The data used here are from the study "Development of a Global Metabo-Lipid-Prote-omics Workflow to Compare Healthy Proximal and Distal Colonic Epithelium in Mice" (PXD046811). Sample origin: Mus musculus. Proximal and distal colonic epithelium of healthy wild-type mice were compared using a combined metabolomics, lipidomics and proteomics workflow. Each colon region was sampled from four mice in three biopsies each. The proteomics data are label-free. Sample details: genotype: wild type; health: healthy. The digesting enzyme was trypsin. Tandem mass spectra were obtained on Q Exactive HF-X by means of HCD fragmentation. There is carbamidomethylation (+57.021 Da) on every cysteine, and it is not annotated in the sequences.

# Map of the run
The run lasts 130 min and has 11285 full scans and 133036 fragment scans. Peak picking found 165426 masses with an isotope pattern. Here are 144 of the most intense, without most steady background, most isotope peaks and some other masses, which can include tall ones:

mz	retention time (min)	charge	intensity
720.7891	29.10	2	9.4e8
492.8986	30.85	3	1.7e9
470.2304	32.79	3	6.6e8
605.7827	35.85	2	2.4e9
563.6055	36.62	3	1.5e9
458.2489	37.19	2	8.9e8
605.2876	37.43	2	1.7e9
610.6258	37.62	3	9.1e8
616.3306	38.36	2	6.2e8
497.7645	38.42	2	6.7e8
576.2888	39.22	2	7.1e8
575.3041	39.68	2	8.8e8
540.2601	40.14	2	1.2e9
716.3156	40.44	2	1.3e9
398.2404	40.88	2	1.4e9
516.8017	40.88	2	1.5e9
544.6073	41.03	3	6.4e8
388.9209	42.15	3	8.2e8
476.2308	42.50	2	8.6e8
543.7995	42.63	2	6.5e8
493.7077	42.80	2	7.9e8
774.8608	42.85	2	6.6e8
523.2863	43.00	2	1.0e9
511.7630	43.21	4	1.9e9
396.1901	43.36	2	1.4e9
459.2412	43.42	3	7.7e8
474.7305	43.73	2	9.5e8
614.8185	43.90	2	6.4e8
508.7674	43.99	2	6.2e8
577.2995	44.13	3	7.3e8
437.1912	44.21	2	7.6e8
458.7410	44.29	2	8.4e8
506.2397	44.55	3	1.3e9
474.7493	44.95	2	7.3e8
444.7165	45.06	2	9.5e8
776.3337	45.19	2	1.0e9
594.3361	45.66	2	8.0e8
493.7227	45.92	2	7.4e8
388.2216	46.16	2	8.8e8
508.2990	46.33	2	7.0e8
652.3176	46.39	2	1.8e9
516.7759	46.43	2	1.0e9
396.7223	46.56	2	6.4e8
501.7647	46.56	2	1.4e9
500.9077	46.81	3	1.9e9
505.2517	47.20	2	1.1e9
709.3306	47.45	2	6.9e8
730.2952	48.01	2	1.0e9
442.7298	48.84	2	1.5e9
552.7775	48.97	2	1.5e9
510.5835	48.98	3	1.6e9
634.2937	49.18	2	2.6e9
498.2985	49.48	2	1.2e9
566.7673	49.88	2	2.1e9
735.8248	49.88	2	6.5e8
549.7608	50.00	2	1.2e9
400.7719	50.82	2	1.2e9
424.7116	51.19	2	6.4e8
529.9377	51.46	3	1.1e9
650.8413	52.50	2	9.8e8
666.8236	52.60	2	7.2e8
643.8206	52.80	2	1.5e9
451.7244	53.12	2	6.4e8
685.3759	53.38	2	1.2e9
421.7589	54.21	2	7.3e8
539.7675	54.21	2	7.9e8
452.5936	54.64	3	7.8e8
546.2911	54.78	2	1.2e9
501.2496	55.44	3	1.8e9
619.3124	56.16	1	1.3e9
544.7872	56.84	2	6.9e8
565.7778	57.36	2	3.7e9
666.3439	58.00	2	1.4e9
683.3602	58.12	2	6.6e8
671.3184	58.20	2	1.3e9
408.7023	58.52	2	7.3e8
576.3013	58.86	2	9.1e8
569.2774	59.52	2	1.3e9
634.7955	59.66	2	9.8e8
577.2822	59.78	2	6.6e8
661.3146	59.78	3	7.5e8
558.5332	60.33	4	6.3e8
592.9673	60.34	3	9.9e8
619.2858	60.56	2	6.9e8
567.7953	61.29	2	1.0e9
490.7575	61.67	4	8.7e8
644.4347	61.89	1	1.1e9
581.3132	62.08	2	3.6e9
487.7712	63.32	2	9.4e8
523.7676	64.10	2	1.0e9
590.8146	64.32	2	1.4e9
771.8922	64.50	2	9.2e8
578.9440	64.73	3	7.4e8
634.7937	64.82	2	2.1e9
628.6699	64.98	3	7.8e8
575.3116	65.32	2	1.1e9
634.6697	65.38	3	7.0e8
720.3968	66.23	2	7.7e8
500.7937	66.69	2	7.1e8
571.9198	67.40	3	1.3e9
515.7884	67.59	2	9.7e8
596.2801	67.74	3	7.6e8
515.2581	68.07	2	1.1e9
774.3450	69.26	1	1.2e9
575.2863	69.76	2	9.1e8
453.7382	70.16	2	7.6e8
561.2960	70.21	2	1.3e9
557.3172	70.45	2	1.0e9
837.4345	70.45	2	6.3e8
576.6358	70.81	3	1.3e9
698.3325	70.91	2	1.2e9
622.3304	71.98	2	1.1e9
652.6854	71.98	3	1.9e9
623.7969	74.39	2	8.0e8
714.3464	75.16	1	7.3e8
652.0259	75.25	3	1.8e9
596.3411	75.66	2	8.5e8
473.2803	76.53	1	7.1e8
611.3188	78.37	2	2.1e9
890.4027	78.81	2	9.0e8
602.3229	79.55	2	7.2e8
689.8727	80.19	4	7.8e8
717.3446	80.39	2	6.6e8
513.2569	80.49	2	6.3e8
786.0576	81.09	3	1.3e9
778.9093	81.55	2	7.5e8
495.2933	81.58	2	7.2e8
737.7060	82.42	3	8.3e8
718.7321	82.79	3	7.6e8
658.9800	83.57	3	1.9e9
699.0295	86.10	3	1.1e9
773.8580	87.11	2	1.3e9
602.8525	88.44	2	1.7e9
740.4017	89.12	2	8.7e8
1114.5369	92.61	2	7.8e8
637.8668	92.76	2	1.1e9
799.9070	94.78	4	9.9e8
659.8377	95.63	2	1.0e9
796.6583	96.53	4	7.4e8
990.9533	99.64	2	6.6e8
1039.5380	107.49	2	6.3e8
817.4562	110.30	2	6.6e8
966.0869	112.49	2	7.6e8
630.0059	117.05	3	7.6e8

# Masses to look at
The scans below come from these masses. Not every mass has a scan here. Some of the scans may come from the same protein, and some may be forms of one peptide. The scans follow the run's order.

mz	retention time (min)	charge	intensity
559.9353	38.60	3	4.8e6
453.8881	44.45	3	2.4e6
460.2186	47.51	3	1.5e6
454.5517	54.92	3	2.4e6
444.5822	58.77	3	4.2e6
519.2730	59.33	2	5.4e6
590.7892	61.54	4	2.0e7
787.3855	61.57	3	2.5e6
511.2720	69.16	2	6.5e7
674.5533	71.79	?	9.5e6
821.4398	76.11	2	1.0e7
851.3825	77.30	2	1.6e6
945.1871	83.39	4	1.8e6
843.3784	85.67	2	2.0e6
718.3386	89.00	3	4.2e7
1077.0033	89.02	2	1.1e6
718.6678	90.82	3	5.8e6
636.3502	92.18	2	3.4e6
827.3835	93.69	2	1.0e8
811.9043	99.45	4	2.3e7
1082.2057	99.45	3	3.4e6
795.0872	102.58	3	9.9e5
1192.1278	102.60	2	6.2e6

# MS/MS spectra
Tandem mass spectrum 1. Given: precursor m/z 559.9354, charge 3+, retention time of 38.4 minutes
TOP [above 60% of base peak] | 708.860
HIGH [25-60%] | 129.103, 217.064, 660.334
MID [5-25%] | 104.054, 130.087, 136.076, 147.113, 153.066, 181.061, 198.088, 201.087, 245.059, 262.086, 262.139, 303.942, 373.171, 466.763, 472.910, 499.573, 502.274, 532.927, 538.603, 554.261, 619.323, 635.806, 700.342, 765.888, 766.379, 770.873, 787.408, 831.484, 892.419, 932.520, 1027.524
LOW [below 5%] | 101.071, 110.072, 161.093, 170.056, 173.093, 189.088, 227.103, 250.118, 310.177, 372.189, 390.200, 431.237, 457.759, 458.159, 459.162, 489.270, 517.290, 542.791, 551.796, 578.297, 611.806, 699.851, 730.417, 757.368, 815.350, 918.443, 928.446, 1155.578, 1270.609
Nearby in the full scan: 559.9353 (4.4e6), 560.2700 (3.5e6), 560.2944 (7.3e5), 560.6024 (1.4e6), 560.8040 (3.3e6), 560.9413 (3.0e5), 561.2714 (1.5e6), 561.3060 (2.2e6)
Interpretation: M(ox)NPPRPETSYVQDK
Estimated probability: 98%
Competing matches: -
Source protein: Calcium-activated chloride channel regulator 1 (Clca1, Q9D7Z6)
Ion assignments: 101.071 -> Imm-Q, 104.054 -> Imm-M, 129.103 -> y1-H2O, 130.087 -> y1-NH3, 136.076 -> Imm-Y, 147.113 -> y1, 161.093 -> TS-CO internal, 189.088 -> TS internal, 198.088 -> b2-CH4SO, 227.103 -> PE internal, 245.059 -> b2-NH3, 262.086 -> b2, 262.139 -> y2, 372.189 -> y3-H2O, 373.171 -> y3-NH3, 390.200 -> y3, 472.910 -> y12 3+, 489.270 -> y4, 538.603 -> precursor-CH4SO 3+, 554.261 -> precursor-NH3 3+, 611.806 -> y10 2+, 660.334 -> y11 2+, 699.851 -> y12-H2O 2+, 700.342 -> y12-NH3 2+, 708.860 -> y12 2+, 757.368 -> y13-NH3 2+, 765.888 -> y13 2+

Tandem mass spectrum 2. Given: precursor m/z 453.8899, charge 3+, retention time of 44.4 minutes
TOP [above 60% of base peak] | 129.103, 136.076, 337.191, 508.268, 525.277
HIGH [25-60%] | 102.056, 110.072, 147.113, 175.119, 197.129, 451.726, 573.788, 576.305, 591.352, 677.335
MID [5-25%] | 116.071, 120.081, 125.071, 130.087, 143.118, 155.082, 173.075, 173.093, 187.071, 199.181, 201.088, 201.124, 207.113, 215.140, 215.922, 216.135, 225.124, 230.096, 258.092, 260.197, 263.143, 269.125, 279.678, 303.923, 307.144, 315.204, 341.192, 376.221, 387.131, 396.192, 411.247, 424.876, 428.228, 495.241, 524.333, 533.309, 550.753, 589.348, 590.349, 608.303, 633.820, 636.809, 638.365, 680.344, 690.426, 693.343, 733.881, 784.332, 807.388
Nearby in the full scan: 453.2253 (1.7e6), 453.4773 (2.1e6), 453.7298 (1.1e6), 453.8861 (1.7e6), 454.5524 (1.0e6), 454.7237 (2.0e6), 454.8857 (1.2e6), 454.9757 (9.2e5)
Interpretation: SGS(-h2o)MLNDDRLNR
Estimated probability: 90%
Competing matches: -
Source protein: Calcium-activated chloride channel regulator 1 (Clca1, Q9D7Z6)
Ion assignments: 175.119 -> y1, 258.092 -> GS(-h2o)M internal, 279.678 -> y4 2+, 337.191 -> y5 2+, 424.876 -> y11 3+, 451.726 -> y7 2+, 508.268 -> y8 2+, 573.788 -> y9 2+, 608.303 -> y10 2+, 636.809 -> y11 2+

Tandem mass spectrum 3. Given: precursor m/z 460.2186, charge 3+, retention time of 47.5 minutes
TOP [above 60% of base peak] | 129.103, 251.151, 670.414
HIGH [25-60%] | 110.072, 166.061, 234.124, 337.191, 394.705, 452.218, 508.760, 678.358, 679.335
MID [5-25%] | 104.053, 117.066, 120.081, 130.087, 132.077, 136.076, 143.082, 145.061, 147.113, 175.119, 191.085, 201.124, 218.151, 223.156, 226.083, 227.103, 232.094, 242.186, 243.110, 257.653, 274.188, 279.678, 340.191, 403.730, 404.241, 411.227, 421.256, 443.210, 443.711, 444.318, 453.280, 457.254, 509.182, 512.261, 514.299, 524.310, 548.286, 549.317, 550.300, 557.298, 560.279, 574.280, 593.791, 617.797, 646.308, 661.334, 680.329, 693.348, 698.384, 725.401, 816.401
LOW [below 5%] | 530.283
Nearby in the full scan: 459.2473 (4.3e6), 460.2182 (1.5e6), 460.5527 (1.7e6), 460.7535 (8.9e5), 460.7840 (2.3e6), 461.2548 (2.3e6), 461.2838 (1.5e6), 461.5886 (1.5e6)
Relative to scan 2, the neutral mass is about 18.99 Da heavier. Recurring here: that scan's y1, y4 2+ and y5 2+. Moved by the same mass, divided by the ion's charge: that scan's y10 2+ to 617.797, y11 2+ to 646.308.
Interpretation: SGSMLN(deam)DDRLNR
Estimated probability: 99%
Competing matches: -
Source protein: Calcium-activated chloride channel regulator 1 (Clca1, Q9D7Z6)
Ion assignments: 104.053 -> Imm-M, 117.066 -> a2, 145.061 -> b2, 175.119 -> y1, 232.094 -> b3, 279.678 -> y4 2+, 337.191 -> y5 2+, 394.705 -> y6 2+, 443.210 -> y7-H2O 2+, 452.218 -> y7 2+, 508.760 -> y8 2+, 574.280 -> y9 2+, 617.797 -> y10 2+, 646.308 -> y11 2+

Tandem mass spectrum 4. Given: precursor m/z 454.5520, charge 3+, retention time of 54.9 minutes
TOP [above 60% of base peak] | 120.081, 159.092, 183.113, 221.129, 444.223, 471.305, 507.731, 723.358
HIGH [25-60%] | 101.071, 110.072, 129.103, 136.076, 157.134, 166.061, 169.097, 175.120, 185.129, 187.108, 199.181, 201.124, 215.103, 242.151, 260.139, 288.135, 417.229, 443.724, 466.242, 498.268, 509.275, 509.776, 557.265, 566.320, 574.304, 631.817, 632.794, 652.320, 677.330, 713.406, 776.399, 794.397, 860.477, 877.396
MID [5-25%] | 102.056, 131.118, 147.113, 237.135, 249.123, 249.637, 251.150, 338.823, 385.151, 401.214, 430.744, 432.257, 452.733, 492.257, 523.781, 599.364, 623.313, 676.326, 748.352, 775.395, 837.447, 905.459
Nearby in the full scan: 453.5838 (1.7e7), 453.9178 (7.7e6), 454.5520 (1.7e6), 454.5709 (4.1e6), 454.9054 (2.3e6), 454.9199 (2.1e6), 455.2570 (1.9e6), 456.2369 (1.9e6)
Interpretation: TFVHEW(diox)AHFR
Estimated probability: 70%
Competing matches: -
Source protein: Calcium-activated chloride channel regulator 1 (Clca1, Q9D7Z6), if the peptide is right
Ion assignments: 102.056 -> Imm-E, 110.072 -> Imm-H, 120.081 -> Imm-F, 159.092 -> Imm-W, 175.120 -> y1, 221.129 -> a2, 249.123 -> b2, 338.823 -> y7 3+, 507.731 -> y7 2+, 557.265 -> y8 2+, 748.352 -> y5, 877.396 -> y6

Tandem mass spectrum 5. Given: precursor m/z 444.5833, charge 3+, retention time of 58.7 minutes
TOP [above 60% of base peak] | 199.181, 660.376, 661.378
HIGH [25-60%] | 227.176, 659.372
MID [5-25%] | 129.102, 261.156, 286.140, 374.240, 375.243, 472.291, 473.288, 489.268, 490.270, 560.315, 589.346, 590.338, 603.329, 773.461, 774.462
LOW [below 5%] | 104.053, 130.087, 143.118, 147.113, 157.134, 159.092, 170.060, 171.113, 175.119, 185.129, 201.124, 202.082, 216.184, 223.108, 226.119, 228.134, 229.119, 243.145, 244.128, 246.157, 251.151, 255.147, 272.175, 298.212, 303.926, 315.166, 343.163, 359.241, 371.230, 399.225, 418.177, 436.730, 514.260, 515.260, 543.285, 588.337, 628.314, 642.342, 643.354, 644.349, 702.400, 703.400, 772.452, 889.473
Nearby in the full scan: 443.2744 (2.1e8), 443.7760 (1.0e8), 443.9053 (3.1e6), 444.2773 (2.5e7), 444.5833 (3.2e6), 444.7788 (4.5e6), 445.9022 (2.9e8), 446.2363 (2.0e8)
Interpretation: SNLKSEISNIAR
Estimated probability: 90%
Competing matches: -
Source protein: Calcium-activated chloride channel regulator 1 (Clca1, Q9D7Z6)
Ion assignments: 175.119 -> y1, 202.082 -> b2, 246.157 -> y2, 315.166 -> b3, 359.241 -> y3, 436.730 -> y8-NH3 2+, 473.288 -> y4, 543.285 -> y5-NH3, 560.315 -> y5, 889.473 -> y8

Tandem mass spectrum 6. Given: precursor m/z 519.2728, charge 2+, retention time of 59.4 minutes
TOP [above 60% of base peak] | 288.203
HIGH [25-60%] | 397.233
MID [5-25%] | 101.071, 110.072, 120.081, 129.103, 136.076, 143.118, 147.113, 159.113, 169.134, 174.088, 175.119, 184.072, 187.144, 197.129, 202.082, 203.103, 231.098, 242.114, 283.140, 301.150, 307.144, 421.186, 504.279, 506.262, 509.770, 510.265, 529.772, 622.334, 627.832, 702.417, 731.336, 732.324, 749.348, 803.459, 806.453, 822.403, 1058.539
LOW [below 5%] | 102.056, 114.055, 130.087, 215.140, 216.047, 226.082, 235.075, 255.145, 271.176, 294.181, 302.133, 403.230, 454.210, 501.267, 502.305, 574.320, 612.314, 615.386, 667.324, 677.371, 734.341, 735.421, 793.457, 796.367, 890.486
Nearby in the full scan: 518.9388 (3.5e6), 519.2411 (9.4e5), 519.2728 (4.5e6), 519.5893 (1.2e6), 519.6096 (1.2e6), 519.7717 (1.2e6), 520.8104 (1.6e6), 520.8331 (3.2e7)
Interpretation: M(ox)STSIVDLR
Estimated probability: 90%
Competing matches: -
Source protein: Calcium-activated chloride channel regulator 1 (Clca1, Q9D7Z6)
Ion assignments: 175.119 -> y1, 235.075 -> b2, 271.176 -> y2-NH3, 288.203 -> y2, 403.230 -> y3, 502.305 -> y4, 510.265 -> precursor-H2O 2+, 615.386 -> y5, 702.417 -> y6, 732.324 -> b7-H2O, 803.459 -> y7, 890.486 -> y8

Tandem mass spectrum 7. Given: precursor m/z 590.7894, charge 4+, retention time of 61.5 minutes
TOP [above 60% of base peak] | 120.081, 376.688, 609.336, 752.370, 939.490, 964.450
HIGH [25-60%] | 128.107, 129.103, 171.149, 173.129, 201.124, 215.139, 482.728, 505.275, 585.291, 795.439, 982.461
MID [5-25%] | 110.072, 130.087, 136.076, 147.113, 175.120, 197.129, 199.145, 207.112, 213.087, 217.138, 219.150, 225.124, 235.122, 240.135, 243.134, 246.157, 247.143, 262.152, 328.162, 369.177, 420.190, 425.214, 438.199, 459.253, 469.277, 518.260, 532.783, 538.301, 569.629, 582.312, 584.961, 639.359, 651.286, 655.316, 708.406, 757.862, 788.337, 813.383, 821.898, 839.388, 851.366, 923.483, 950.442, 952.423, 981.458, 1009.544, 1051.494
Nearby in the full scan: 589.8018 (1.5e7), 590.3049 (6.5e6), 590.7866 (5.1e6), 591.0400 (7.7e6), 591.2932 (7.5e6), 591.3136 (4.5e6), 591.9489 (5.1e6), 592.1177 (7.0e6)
Interpretation: VTGLYKDNCVFVPDPHQNEK
Estimated probability: 90%
Competing matches: -
Source protein: Calcium-activated chloride channel regulator 1 (Clca1, Q9D7Z6)
Ion assignments: 110.072 -> Imm-H, 120.081 -> Imm-F, 129.103 -> y1-H2O, 130.087 -> y1-NH3, 136.076 -> Imm-Y, 147.113 -> y1, 173.129 -> a2, 201.124 -> b2, 240.135 -> b3-H2O, 328.162 -> y5 2+, 376.688 -> y6 2+, 482.728 -> y8 2+, 518.260 -> y4, 655.316 -> y5, 752.370 -> y6, 964.450 -> y8, 1051.494 -> b9
Another precursor seems to contribute: ELGSSVALYSR/2 at m/z 591.31, with 175.120 -> y1, 243.134 -> b2, 262.152 -> y2, 425.214 -> y3, 538.301 -> y4, 609.336 -> y5, 708.406 -> y6, 795.439 -> y7, 939.490 -> y9

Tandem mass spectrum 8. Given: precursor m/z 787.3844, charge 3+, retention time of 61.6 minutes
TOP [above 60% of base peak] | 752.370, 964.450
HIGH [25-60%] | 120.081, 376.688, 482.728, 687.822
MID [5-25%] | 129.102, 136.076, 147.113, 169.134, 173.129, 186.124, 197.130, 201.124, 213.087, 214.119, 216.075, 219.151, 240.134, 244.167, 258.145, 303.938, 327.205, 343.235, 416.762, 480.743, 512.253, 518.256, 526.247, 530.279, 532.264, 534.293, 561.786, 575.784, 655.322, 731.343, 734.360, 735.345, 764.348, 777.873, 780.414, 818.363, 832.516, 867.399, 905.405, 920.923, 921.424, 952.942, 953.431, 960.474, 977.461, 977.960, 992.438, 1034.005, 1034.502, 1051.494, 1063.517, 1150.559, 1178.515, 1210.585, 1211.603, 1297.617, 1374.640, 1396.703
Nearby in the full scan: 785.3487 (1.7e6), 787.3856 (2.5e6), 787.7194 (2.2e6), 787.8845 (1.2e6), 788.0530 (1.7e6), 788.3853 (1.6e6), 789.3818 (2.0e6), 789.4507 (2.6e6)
The same neutral mass as scan 7, at another charge and at about the same time. Recurring here: that scan's b9, y1, y4, y5, y6, y6 2+, y8 and y8 2+.
Interpretation: VTGLYKDNCVFVPDPHQNEK
Estimated probability: 99%
Competing matches: -
Source protein: Calcium-activated chloride channel regulator 1 (Clca1, Q9D7Z6)
Ion assignments: 120.081 -> Imm-F, 129.102 -> y1-H2O, 136.076 -> Imm-Y, 147.113 -> y1, 169.134 -> VP-CO internal, 173.129 -> a2, 197.130 -> VP internal, 201.124 -> b2, 213.087 -> PD internal, 240.134 -> b3-H2O, 258.145 -> b3, 376.688 -> y6 2+, 482.728 -> y8 2+, 518.256 -> y4, 526.247 -> b9 2+, 532.264 -> y9 2+, 534.293 -> b5, 575.784 -> b10 2+, 655.322 -> y5, 734.360 -> y6-H2O, 735.345 -> y12 2+, 752.370 -> y6, 867.399 -> y7, 964.450 -> y8, 977.461 -> b17-NH3 2+, 977.960 -> b17-NH3 2+ iso1, 1051.494 -> b9, 1063.517 -> y9, 1150.559 -> b10, 1210.585 -> y10, 1297.617 -> b11, 1396.703 -> b12

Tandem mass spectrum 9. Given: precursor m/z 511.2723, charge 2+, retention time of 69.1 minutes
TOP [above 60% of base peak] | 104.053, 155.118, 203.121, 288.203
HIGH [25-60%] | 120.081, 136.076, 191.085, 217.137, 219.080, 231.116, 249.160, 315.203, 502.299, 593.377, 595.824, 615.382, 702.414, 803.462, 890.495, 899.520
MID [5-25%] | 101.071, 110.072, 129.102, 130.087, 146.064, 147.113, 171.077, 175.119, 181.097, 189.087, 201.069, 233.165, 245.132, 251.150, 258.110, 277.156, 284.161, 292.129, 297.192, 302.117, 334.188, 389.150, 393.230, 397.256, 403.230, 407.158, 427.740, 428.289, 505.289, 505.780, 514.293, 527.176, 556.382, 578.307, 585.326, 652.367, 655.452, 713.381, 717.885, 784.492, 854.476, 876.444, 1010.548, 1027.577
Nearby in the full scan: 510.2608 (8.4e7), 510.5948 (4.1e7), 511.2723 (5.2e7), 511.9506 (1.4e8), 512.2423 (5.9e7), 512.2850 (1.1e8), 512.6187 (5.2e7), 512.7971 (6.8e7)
Relative to scan 6, the neutral mass is about 16.00 Da lighter. Recurring here: that scan's y1, y2, y3, y4, y5, y6, y7 and y8. Moved by the same mass: scan 6's b2 to 219.080.
Interpretation: MSTSIVDLR
Estimated probability: 99%
Competing matches: -
Source protein: Calcium-activated chloride channel regulator 1 (Clca1, Q9D7Z6)
Ion assignments: 104.053 -> Imm-M, 175.119 -> y1, 191.085 -> a2, 201.069 -> b2-H2O, 219.080 -> b2, 288.203 -> y2, 292.129 -> a3, 302.117 -> b3-H2O, 389.150 -> b4-H2O, 393.230 -> y7-H2O 2+, 403.230 -> y3, 407.158 -> b4, 502.299 -> y4, 615.382 -> y5, 702.414 -> y6, 803.462 -> y7, 890.495 -> y8

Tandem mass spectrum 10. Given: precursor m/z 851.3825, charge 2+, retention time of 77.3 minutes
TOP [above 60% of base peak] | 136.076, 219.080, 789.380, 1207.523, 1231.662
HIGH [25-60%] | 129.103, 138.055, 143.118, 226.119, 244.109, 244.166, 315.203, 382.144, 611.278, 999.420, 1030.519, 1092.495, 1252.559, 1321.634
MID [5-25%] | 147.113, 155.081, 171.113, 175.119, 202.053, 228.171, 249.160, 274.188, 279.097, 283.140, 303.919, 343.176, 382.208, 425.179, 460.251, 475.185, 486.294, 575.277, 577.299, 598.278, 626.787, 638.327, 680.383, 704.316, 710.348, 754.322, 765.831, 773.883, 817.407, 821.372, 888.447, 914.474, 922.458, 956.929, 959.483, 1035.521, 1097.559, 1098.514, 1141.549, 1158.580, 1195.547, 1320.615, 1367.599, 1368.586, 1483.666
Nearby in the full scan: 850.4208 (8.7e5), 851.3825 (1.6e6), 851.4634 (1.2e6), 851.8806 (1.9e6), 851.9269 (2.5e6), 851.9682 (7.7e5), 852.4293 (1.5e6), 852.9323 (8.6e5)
Interpretation: AM(ox)YIDGW(diox)IEDGEVR
Estimated probability: 90%
Competing matches: -
Source protein: Calcium-activated chloride channel regulator 1 (Clca1, Q9D7Z6)
Ion assignments: 136.076 -> Imm-Y, 155.081 -> b2-CH4SO, 175.119 -> y1, 219.080 -> b2, 274.188 -> y2, 382.144 -> b3, 460.251 -> y4, 575.277 -> y5, 704.316 -> y6, 817.407 -> y7, 1092.495 -> y9, 1207.523 -> y10, 1320.615 -> y11, 1483.666 -> y12

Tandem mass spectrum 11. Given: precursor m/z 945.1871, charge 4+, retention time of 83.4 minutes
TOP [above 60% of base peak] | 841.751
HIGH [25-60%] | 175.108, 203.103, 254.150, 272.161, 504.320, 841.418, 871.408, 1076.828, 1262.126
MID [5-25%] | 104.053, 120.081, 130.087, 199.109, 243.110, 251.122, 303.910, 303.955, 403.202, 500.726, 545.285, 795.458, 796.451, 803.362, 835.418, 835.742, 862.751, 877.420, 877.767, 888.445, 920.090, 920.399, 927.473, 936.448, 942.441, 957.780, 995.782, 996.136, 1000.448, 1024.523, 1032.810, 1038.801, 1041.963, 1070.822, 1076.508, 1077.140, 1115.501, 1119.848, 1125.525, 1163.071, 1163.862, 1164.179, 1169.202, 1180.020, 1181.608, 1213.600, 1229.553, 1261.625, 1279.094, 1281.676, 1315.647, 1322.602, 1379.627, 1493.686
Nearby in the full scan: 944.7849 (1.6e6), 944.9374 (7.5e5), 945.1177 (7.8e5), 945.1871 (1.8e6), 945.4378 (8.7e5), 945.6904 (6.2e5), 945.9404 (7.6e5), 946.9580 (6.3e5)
Interpretation: ASIMFNQNINSVVEFCTEKNHNQEAPNDQNQR picked at isotope +1
Estimated probability: 70%
Competing matches: ASIMFNQN(deam)INSVVEFCTEKNHNQEAPNDQNQR 10%
Source protein: Calcium-activated chloride channel regulator 1 (Clca1, Q9D7Z6)
Ion assignments for the leading candidate: 104.053 -> Imm-M, 120.081 -> Imm-F, 254.150 -> b3-H2O, 272.161 -> b3, 403.202 -> b4, 545.285 -> y4, 871.408 -> y7, 920.090 -> y23 3+, 942.441 -> y8, 957.780 -> y24 3+, 995.782 -> y25 3+, 1041.963 -> y17 2+, 1076.508 -> y27 3+, 1115.501 -> y18 2+, 1125.525 -> y28 3+, 1169.202 -> y29 3+, 1180.020 -> y19 2+, 1229.553 -> y20 2+, 1279.094 -> y21 2+, 1322.602 -> y22 2+, 1379.627 -> y23 2+, 1493.686 -> b26-NH3 2+

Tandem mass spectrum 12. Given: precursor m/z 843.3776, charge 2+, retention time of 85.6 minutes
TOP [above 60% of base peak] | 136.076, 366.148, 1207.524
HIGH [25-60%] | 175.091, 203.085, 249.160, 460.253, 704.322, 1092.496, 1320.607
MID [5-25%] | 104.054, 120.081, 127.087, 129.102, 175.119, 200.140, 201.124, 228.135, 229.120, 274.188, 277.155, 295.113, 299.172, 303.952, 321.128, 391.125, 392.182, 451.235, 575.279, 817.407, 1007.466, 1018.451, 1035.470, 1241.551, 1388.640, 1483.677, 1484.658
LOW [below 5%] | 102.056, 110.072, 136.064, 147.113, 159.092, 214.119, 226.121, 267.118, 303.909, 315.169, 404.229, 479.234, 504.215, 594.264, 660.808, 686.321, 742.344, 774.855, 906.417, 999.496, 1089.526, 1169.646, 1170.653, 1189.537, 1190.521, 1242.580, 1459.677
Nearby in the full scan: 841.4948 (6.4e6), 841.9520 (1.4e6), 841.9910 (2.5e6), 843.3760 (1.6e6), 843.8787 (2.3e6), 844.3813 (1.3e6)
Compared with scan 10, the neutral mass is about 16.01 Da lighter. Recurring here: that scan's y4, y5, y6, y7, y9, y10, y11 and y12.
Interpretation: AMYIDGW(diox)IEDGEVR
Estimated probability: 90%
Competing matches: -
Source protein: Calcium-activated chloride channel regulator 1 (Clca1, Q9D7Z6)
Ion assignments: 102.056 -> Imm-E, 104.054 -> Imm-M, 136.076 -> Imm-Y, 159.092 -> Imm-W, 175.091 -> a2, 175.119 -> y1, 201.124 -> ID-CO internal, 203.085 -> b2, 229.120 -> ID internal, 249.160 -> YI-CO internal, 267.118 -> MY-CO internal, 274.188 -> y2, 277.155 -> YI internal, 295.113 -> MY internal, 366.148 -> b3, 391.125 -> DGW(diox) internal, 392.182 -> YID internal, 451.235 -> a4, 460.253 -> y4, 479.234 -> b4, 575.279 -> y5, 594.264 -> b5, 660.808 -> y11 2+, 704.322 -> y6, 742.344 -> y12 2+, 817.407 -> y7, 1018.451 -> y8-NH3, 1035.470 -> y8, 1092.496 -> y9, 1207.524 -> y10, 1320.607 -> y11, 1483.677 -> y12

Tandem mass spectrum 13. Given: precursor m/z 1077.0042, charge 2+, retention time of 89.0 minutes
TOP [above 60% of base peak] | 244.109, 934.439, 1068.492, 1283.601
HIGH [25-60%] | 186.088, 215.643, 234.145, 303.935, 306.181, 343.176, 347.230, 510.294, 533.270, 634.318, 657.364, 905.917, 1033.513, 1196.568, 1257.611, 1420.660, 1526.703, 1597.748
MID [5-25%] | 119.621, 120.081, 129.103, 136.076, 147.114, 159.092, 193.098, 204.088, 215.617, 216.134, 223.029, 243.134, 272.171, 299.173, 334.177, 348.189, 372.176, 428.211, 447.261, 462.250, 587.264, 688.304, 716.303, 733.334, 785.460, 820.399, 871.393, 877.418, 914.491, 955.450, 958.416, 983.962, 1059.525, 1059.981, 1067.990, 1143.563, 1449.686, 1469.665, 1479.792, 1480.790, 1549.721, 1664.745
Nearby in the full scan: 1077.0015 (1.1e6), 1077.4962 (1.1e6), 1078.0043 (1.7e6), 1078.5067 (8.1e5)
Interpretation: WGVFNEYNNDEKFYLSK
Estimated probability: 99%
Competing matches: -
Source protein: Calcium-activated chloride channel regulator 1 (Clca1, Q9D7Z6)
Ion assignments: 120.081 -> Imm-F, 129.103 -> y1-H2O, 136.076 -> Imm-Y, 147.114 -> y1, 159.092 -> Imm-W, 216.134 -> y2-H2O, 234.145 -> y2, 244.109 -> b2, 343.176 -> b3, 347.230 -> y3, 510.294 -> y4, 587.264 -> b5-NH3, 657.364 -> y5, 716.303 -> b6-NH3, 733.334 -> b6, 785.460 -> y6, 905.917 -> y14 2+, 914.491 -> y7, 955.450 -> y15 2+, 983.962 -> y16 2+, 1067.990 -> precursor-H2O 2+, 1068.492 -> precursor-NH3 2+, 1143.563 -> y9, 1257.611 -> y10, 1420.660 -> y11, 1549.721 -> y12

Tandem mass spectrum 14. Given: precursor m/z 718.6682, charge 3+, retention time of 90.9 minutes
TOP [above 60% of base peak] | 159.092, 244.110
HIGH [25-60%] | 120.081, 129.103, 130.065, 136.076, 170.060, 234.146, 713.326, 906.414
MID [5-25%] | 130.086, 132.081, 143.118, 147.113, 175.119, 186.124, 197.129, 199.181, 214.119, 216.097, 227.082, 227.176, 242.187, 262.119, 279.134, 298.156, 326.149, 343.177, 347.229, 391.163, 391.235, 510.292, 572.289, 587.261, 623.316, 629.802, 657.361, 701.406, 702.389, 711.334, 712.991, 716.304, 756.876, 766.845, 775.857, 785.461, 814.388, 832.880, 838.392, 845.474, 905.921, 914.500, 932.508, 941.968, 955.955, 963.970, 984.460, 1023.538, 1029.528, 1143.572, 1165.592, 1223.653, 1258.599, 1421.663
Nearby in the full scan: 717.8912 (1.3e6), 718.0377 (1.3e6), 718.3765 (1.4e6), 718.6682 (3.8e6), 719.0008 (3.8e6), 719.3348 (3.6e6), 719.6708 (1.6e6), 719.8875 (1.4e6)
Relative to scan 13, the neutral mass is about 0.99 Da heavier. Shared peaks include that scan's y1, y2, y3, y4, y5, y6, y7 and y9. Moved by the same mass, divided by the ion's charge: that scan's y10 to 1258.599, y11 to 1421.663, y14 2+ to 906.414, y15 2+ to 955.955, y16 2+ to 984.460.
Interpretation: WGVFNEYN(deam)NDEKFYLSK
Estimated probability: 99%
Competing matches: -
Source protein: Calcium-activated chloride channel regulator 1 (Clca1, Q9D7Z6)
Ion assignments: 120.081 -> Imm-F, 129.103 -> y1-H2O, 130.086 -> y1-NH3, 136.076 -> Imm-Y, 147.113 -> y1, 159.092 -> Imm-W, 234.146 -> y2, 244.110 -> b2, 262.119 -> FN internal, 343.177 -> b3, 347.229 -> y3, 391.163 -> FNE internal, 510.292 -> y4, 572.289 -> y9 2+, 587.261 -> b5-NH3, 629.802 -> y10 2+, 657.361 -> y5, 711.334 -> y11 2+, 712.991 -> precursor-NH3 3+, 713.326 -> precursor-NH3 3+ iso1, 716.304 -> b6-NH3, 766.845 -> y12-H2O 2+, 775.857 -> y12 2+, 785.461 -> y6, 832.880 -> y13 2+, 906.414 -> y14 2+, 914.500 -> y7, 955.955 -> y15 2+, 984.460 -> y16 2+, 1029.528 -> y8, 1143.572 -> y9, 1258.599 -> y10, 1421.663 -> y11

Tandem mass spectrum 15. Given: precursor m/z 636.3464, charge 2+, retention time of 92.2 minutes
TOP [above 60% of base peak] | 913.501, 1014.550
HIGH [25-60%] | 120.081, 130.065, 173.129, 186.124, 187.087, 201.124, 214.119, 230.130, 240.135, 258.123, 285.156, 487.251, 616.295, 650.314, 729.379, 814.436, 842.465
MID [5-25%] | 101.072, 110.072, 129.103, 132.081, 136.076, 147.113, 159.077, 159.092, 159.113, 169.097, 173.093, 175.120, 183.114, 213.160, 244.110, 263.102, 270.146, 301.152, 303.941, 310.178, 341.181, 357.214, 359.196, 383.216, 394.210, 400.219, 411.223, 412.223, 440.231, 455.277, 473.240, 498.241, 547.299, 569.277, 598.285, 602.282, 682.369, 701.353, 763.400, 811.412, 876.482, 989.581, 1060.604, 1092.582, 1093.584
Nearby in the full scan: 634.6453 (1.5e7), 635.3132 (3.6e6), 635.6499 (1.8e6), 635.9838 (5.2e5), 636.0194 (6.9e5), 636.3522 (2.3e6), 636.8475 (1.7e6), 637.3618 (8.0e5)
Interpretation: ASVTALIESVN(-nh3)GK
Estimated probability: 70%
Competing matches: -
Source protein: Calcium-activated chloride channel regulator 1 (Clca1, Q9D7Z6), if the peptide is right
Ion assignments: 129.103 -> y1-H2O, 147.113 -> y1, 159.077 -> b2, 186.124 -> y2-H2O, 240.135 -> b3-H2O, 301.152 -> y3, 341.181 -> b4-H2O, 359.196 -> b4, 400.219 -> y4, 412.223 -> b5-H2O, 487.251 -> y5, 598.285 -> y6-H2O, 616.295 -> y6, 729.379 -> y7, 842.465 -> y8, 913.501 -> y9, 1014.550 -> y10

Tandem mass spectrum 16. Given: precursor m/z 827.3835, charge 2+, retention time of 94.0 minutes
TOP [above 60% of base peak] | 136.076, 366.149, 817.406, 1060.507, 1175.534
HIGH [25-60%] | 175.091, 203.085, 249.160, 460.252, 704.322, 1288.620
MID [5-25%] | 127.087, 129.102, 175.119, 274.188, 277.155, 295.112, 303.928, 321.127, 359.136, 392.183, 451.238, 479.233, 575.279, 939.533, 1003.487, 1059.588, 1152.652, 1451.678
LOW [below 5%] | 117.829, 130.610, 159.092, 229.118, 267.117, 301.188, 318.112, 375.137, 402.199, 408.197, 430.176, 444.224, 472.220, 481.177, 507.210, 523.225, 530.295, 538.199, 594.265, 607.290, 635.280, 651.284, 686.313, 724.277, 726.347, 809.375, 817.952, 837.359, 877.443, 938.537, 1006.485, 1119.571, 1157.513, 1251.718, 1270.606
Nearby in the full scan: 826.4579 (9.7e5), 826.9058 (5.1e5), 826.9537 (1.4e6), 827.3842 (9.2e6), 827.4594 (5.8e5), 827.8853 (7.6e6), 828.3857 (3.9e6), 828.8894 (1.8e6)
Compared with scan 12, the neutral mass is about 31.99 Da lighter. Recurring here: that scan's b4, b5, y1, y2, y4, y5, y6 and y7. Shifted by that mass: scan 12's y8 to 1003.487, y9 to 1060.507, y10 to 1175.534, y11 to 1288.620, y12 to 1451.678.
Interpretation: AMYIDGWIEDGEVR
Estimated probability: 99%
Competing matches: -
Source protein: Calcium-activated chloride channel regulator 1 (Clca1, Q9D7Z6)
Ion assignments: 136.076 -> Imm-Y, 159.092 -> Imm-W, 175.091 -> a2, 175.119 -> y1, 203.085 -> b2, 229.118 -> ID internal, 249.160 -> YI-CO internal, 267.117 -> MY-CO internal, 274.188 -> y2, 277.155 -> YI internal, 295.112 -> MY internal, 359.136 -> DGW internal, 366.149 -> b3, 392.183 -> YID internal, 408.197 -> MYI internal, 451.238 -> a4, 460.252 -> y4, 472.220 -> IDGW internal, 479.233 -> b4, 523.225 -> MYID internal, 575.279 -> y5, 594.265 -> b5, 651.284 -> b6, 686.313 -> y6-H2O, 704.322 -> y6, 726.347 -> y12 2+, 817.406 -> y7, 837.359 -> b7, 1003.487 -> y8, 1060.507 -> y9, 1157.513 -> y10-H2O, 1175.534 -> y10, 1270.606 -> y11-H2O, 1288.620 -> y11, 1451.678 -> y12

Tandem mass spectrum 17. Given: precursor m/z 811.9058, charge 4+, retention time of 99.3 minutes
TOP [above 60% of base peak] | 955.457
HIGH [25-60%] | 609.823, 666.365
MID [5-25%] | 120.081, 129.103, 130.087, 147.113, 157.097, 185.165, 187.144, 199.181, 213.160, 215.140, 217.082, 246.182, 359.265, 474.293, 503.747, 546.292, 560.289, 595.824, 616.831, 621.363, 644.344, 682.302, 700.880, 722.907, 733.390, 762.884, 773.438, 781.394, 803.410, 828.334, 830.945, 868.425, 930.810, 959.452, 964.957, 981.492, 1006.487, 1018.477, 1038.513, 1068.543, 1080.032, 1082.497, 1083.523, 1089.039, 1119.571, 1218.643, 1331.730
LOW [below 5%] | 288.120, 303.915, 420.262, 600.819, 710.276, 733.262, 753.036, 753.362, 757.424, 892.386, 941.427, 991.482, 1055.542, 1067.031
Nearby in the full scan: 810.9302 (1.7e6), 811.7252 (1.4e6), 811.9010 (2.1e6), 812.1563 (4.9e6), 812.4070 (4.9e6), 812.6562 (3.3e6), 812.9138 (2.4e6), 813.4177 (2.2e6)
Interpretation: KKYPTDGSEIVLLTDGEDNTISSCFDLVK
Estimated probability: 99%
Competing matches: -
Source protein: Calcium-activated chloride channel regulator 1 (Clca1, Q9D7Z6)
Ion assignments: 120.081 -> Imm-F, 129.103 -> b2 2+, 130.087 -> y1-NH3, 147.113 -> y1, 185.165 -> IV-CO internal, 187.144 -> LT-CO internal, 213.160 -> IV internal, 215.140 -> LT internal, 217.082 -> TD internal, 246.182 -> y2, 359.265 -> y3, 420.262 -> b3, 474.293 -> y4, 503.747 -> b9 2+, 560.289 -> b10 2+, 600.819 -> b11-H2O 2+, 609.823 -> b11 2+, 621.363 -> y5, 666.365 -> b12 2+, 722.907 -> b13 2+, 733.390 -> b6, 773.438 -> b14 2+, 781.394 -> y6, 830.945 -> b15 2+, 868.425 -> y7, 892.386 -> y16-NH3 2+, 955.457 -> y8, 981.492 -> b18 2+, 1006.487 -> b9, 1038.513 -> b19 2+, 1068.543 -> y9, 1080.032 -> b20-H2O 2+, 1089.039 -> b20 2+, 1119.571 -> b10, 1218.643 -> b11, 1331.730 -> b12

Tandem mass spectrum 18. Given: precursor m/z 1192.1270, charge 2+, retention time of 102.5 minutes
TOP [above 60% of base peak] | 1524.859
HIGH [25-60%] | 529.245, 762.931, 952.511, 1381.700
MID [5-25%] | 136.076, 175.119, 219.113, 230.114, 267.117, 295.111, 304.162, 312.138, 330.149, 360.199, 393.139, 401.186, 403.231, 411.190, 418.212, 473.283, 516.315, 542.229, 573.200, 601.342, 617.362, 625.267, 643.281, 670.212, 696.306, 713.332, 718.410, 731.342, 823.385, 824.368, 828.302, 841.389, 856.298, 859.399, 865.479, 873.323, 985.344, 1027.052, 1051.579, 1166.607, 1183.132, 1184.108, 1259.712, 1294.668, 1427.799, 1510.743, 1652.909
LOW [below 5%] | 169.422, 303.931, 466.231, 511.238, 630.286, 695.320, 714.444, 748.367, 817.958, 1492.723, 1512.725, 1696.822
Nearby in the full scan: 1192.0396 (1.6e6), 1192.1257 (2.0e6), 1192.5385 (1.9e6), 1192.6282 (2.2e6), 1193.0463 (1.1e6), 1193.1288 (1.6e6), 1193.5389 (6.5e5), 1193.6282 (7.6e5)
Interpretation: QTTPMTAQPPAPTFSLLQIGQR
Estimated probability: 90%
Competing matches: -
Source protein: Calcium-activated chloride channel regulator 1 (Clca1, Q9D7Z6)
Ion assignments: 175.119 -> y1, 230.114 -> b2, 312.138 -> TPM-H2O internal, 330.149 -> TPM internal, 360.199 -> y3, 401.186 -> PMTA internal, 411.190 -> b4-NH3, 473.283 -> y4, 529.245 -> PMTAQ internal, 542.229 -> b5-NH3, 601.342 -> y5, 643.281 -> b6-NH3, 713.332 -> b7-H2O, 731.342 -> b7, 762.931 -> y14 2+, 817.958 -> y15-H2O 2+, 841.389 -> b8-H2O, 859.399 -> b8, 1027.052 -> y19 2+, 1183.132 -> precursor-H2O 2+, 1259.712 -> y11, 1427.799 -> y13, 1524.859 -> y14, 1652.909 -> y15

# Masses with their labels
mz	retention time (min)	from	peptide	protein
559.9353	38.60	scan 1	M(ox)NPPRPETSYVQDK	Clca1
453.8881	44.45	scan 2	SGS(-h2o)MLNDDRLNR	Clca1
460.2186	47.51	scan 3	SGSMLN(deam)DDRLNR	Clca1
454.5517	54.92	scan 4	TFVHEW(diox)AHFR (uncertain)	Clca1, if the peptide is right
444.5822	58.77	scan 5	SNLKSEISNIAR	Clca1
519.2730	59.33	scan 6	M(ox)STSIVDLR	Clca1
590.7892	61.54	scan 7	VTGLYKDNCVFVPDPHQNEK	Clca1
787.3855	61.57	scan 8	VTGLYKDNCVFVPDPHQNEK	Clca1
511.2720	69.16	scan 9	MSTSIVDLR	Clca1
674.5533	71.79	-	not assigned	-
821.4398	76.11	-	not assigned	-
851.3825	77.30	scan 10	AM(ox)YIDGW(diox)IEDGEVR	Clca1
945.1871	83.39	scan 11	ASIMFNQNINSVVEFCTEKNHNQEAPNDQNQR picked at isotope +1 (uncertain)	Clca1
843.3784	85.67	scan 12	AMYIDGW(diox)IEDGEVR	Clca1
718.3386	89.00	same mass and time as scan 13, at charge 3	WGVFNEYNNDEKFYLSK	Clca1
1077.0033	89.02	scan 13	WGVFNEYNNDEKFYLSK	Clca1
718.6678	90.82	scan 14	WGVFNEYN(deam)NDEKFYLSK	Clca1
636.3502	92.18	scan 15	ASVTALIESVN(-nh3)GK (uncertain)	Clca1, if the peptide is right
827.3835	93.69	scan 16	AMYIDGWIEDGEVR	Clca1
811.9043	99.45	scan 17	KKYPTDGSEIVLLTDGEDNTISSCFDLVK	Clca1
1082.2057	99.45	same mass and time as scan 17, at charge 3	KKYPTDGSEIVLLTDGEDNTISSCFDLVK	Clca1
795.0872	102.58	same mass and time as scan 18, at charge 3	QTTPMTAQPPAPTFSLLQIGQR	Clca1
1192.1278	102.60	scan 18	QTTPMTAQPPAPTFSLLQIGQR	Clca1

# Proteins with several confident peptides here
- Scans 1, 2, 3, 5, 6, 7, 8, 9, 10, 11, 12, 13, 14, 16, 17 and 18: 10 peptides of Calcium-activated chloride channel regulator 1 (Clca1, Q9D7Z6). These scans cover residues 163-179, 216-267, 285-306, 315-326, 399-427, 696-723, 792-800 and 850-861 of its 913 residues. Scans 4 and 15 may belong here too.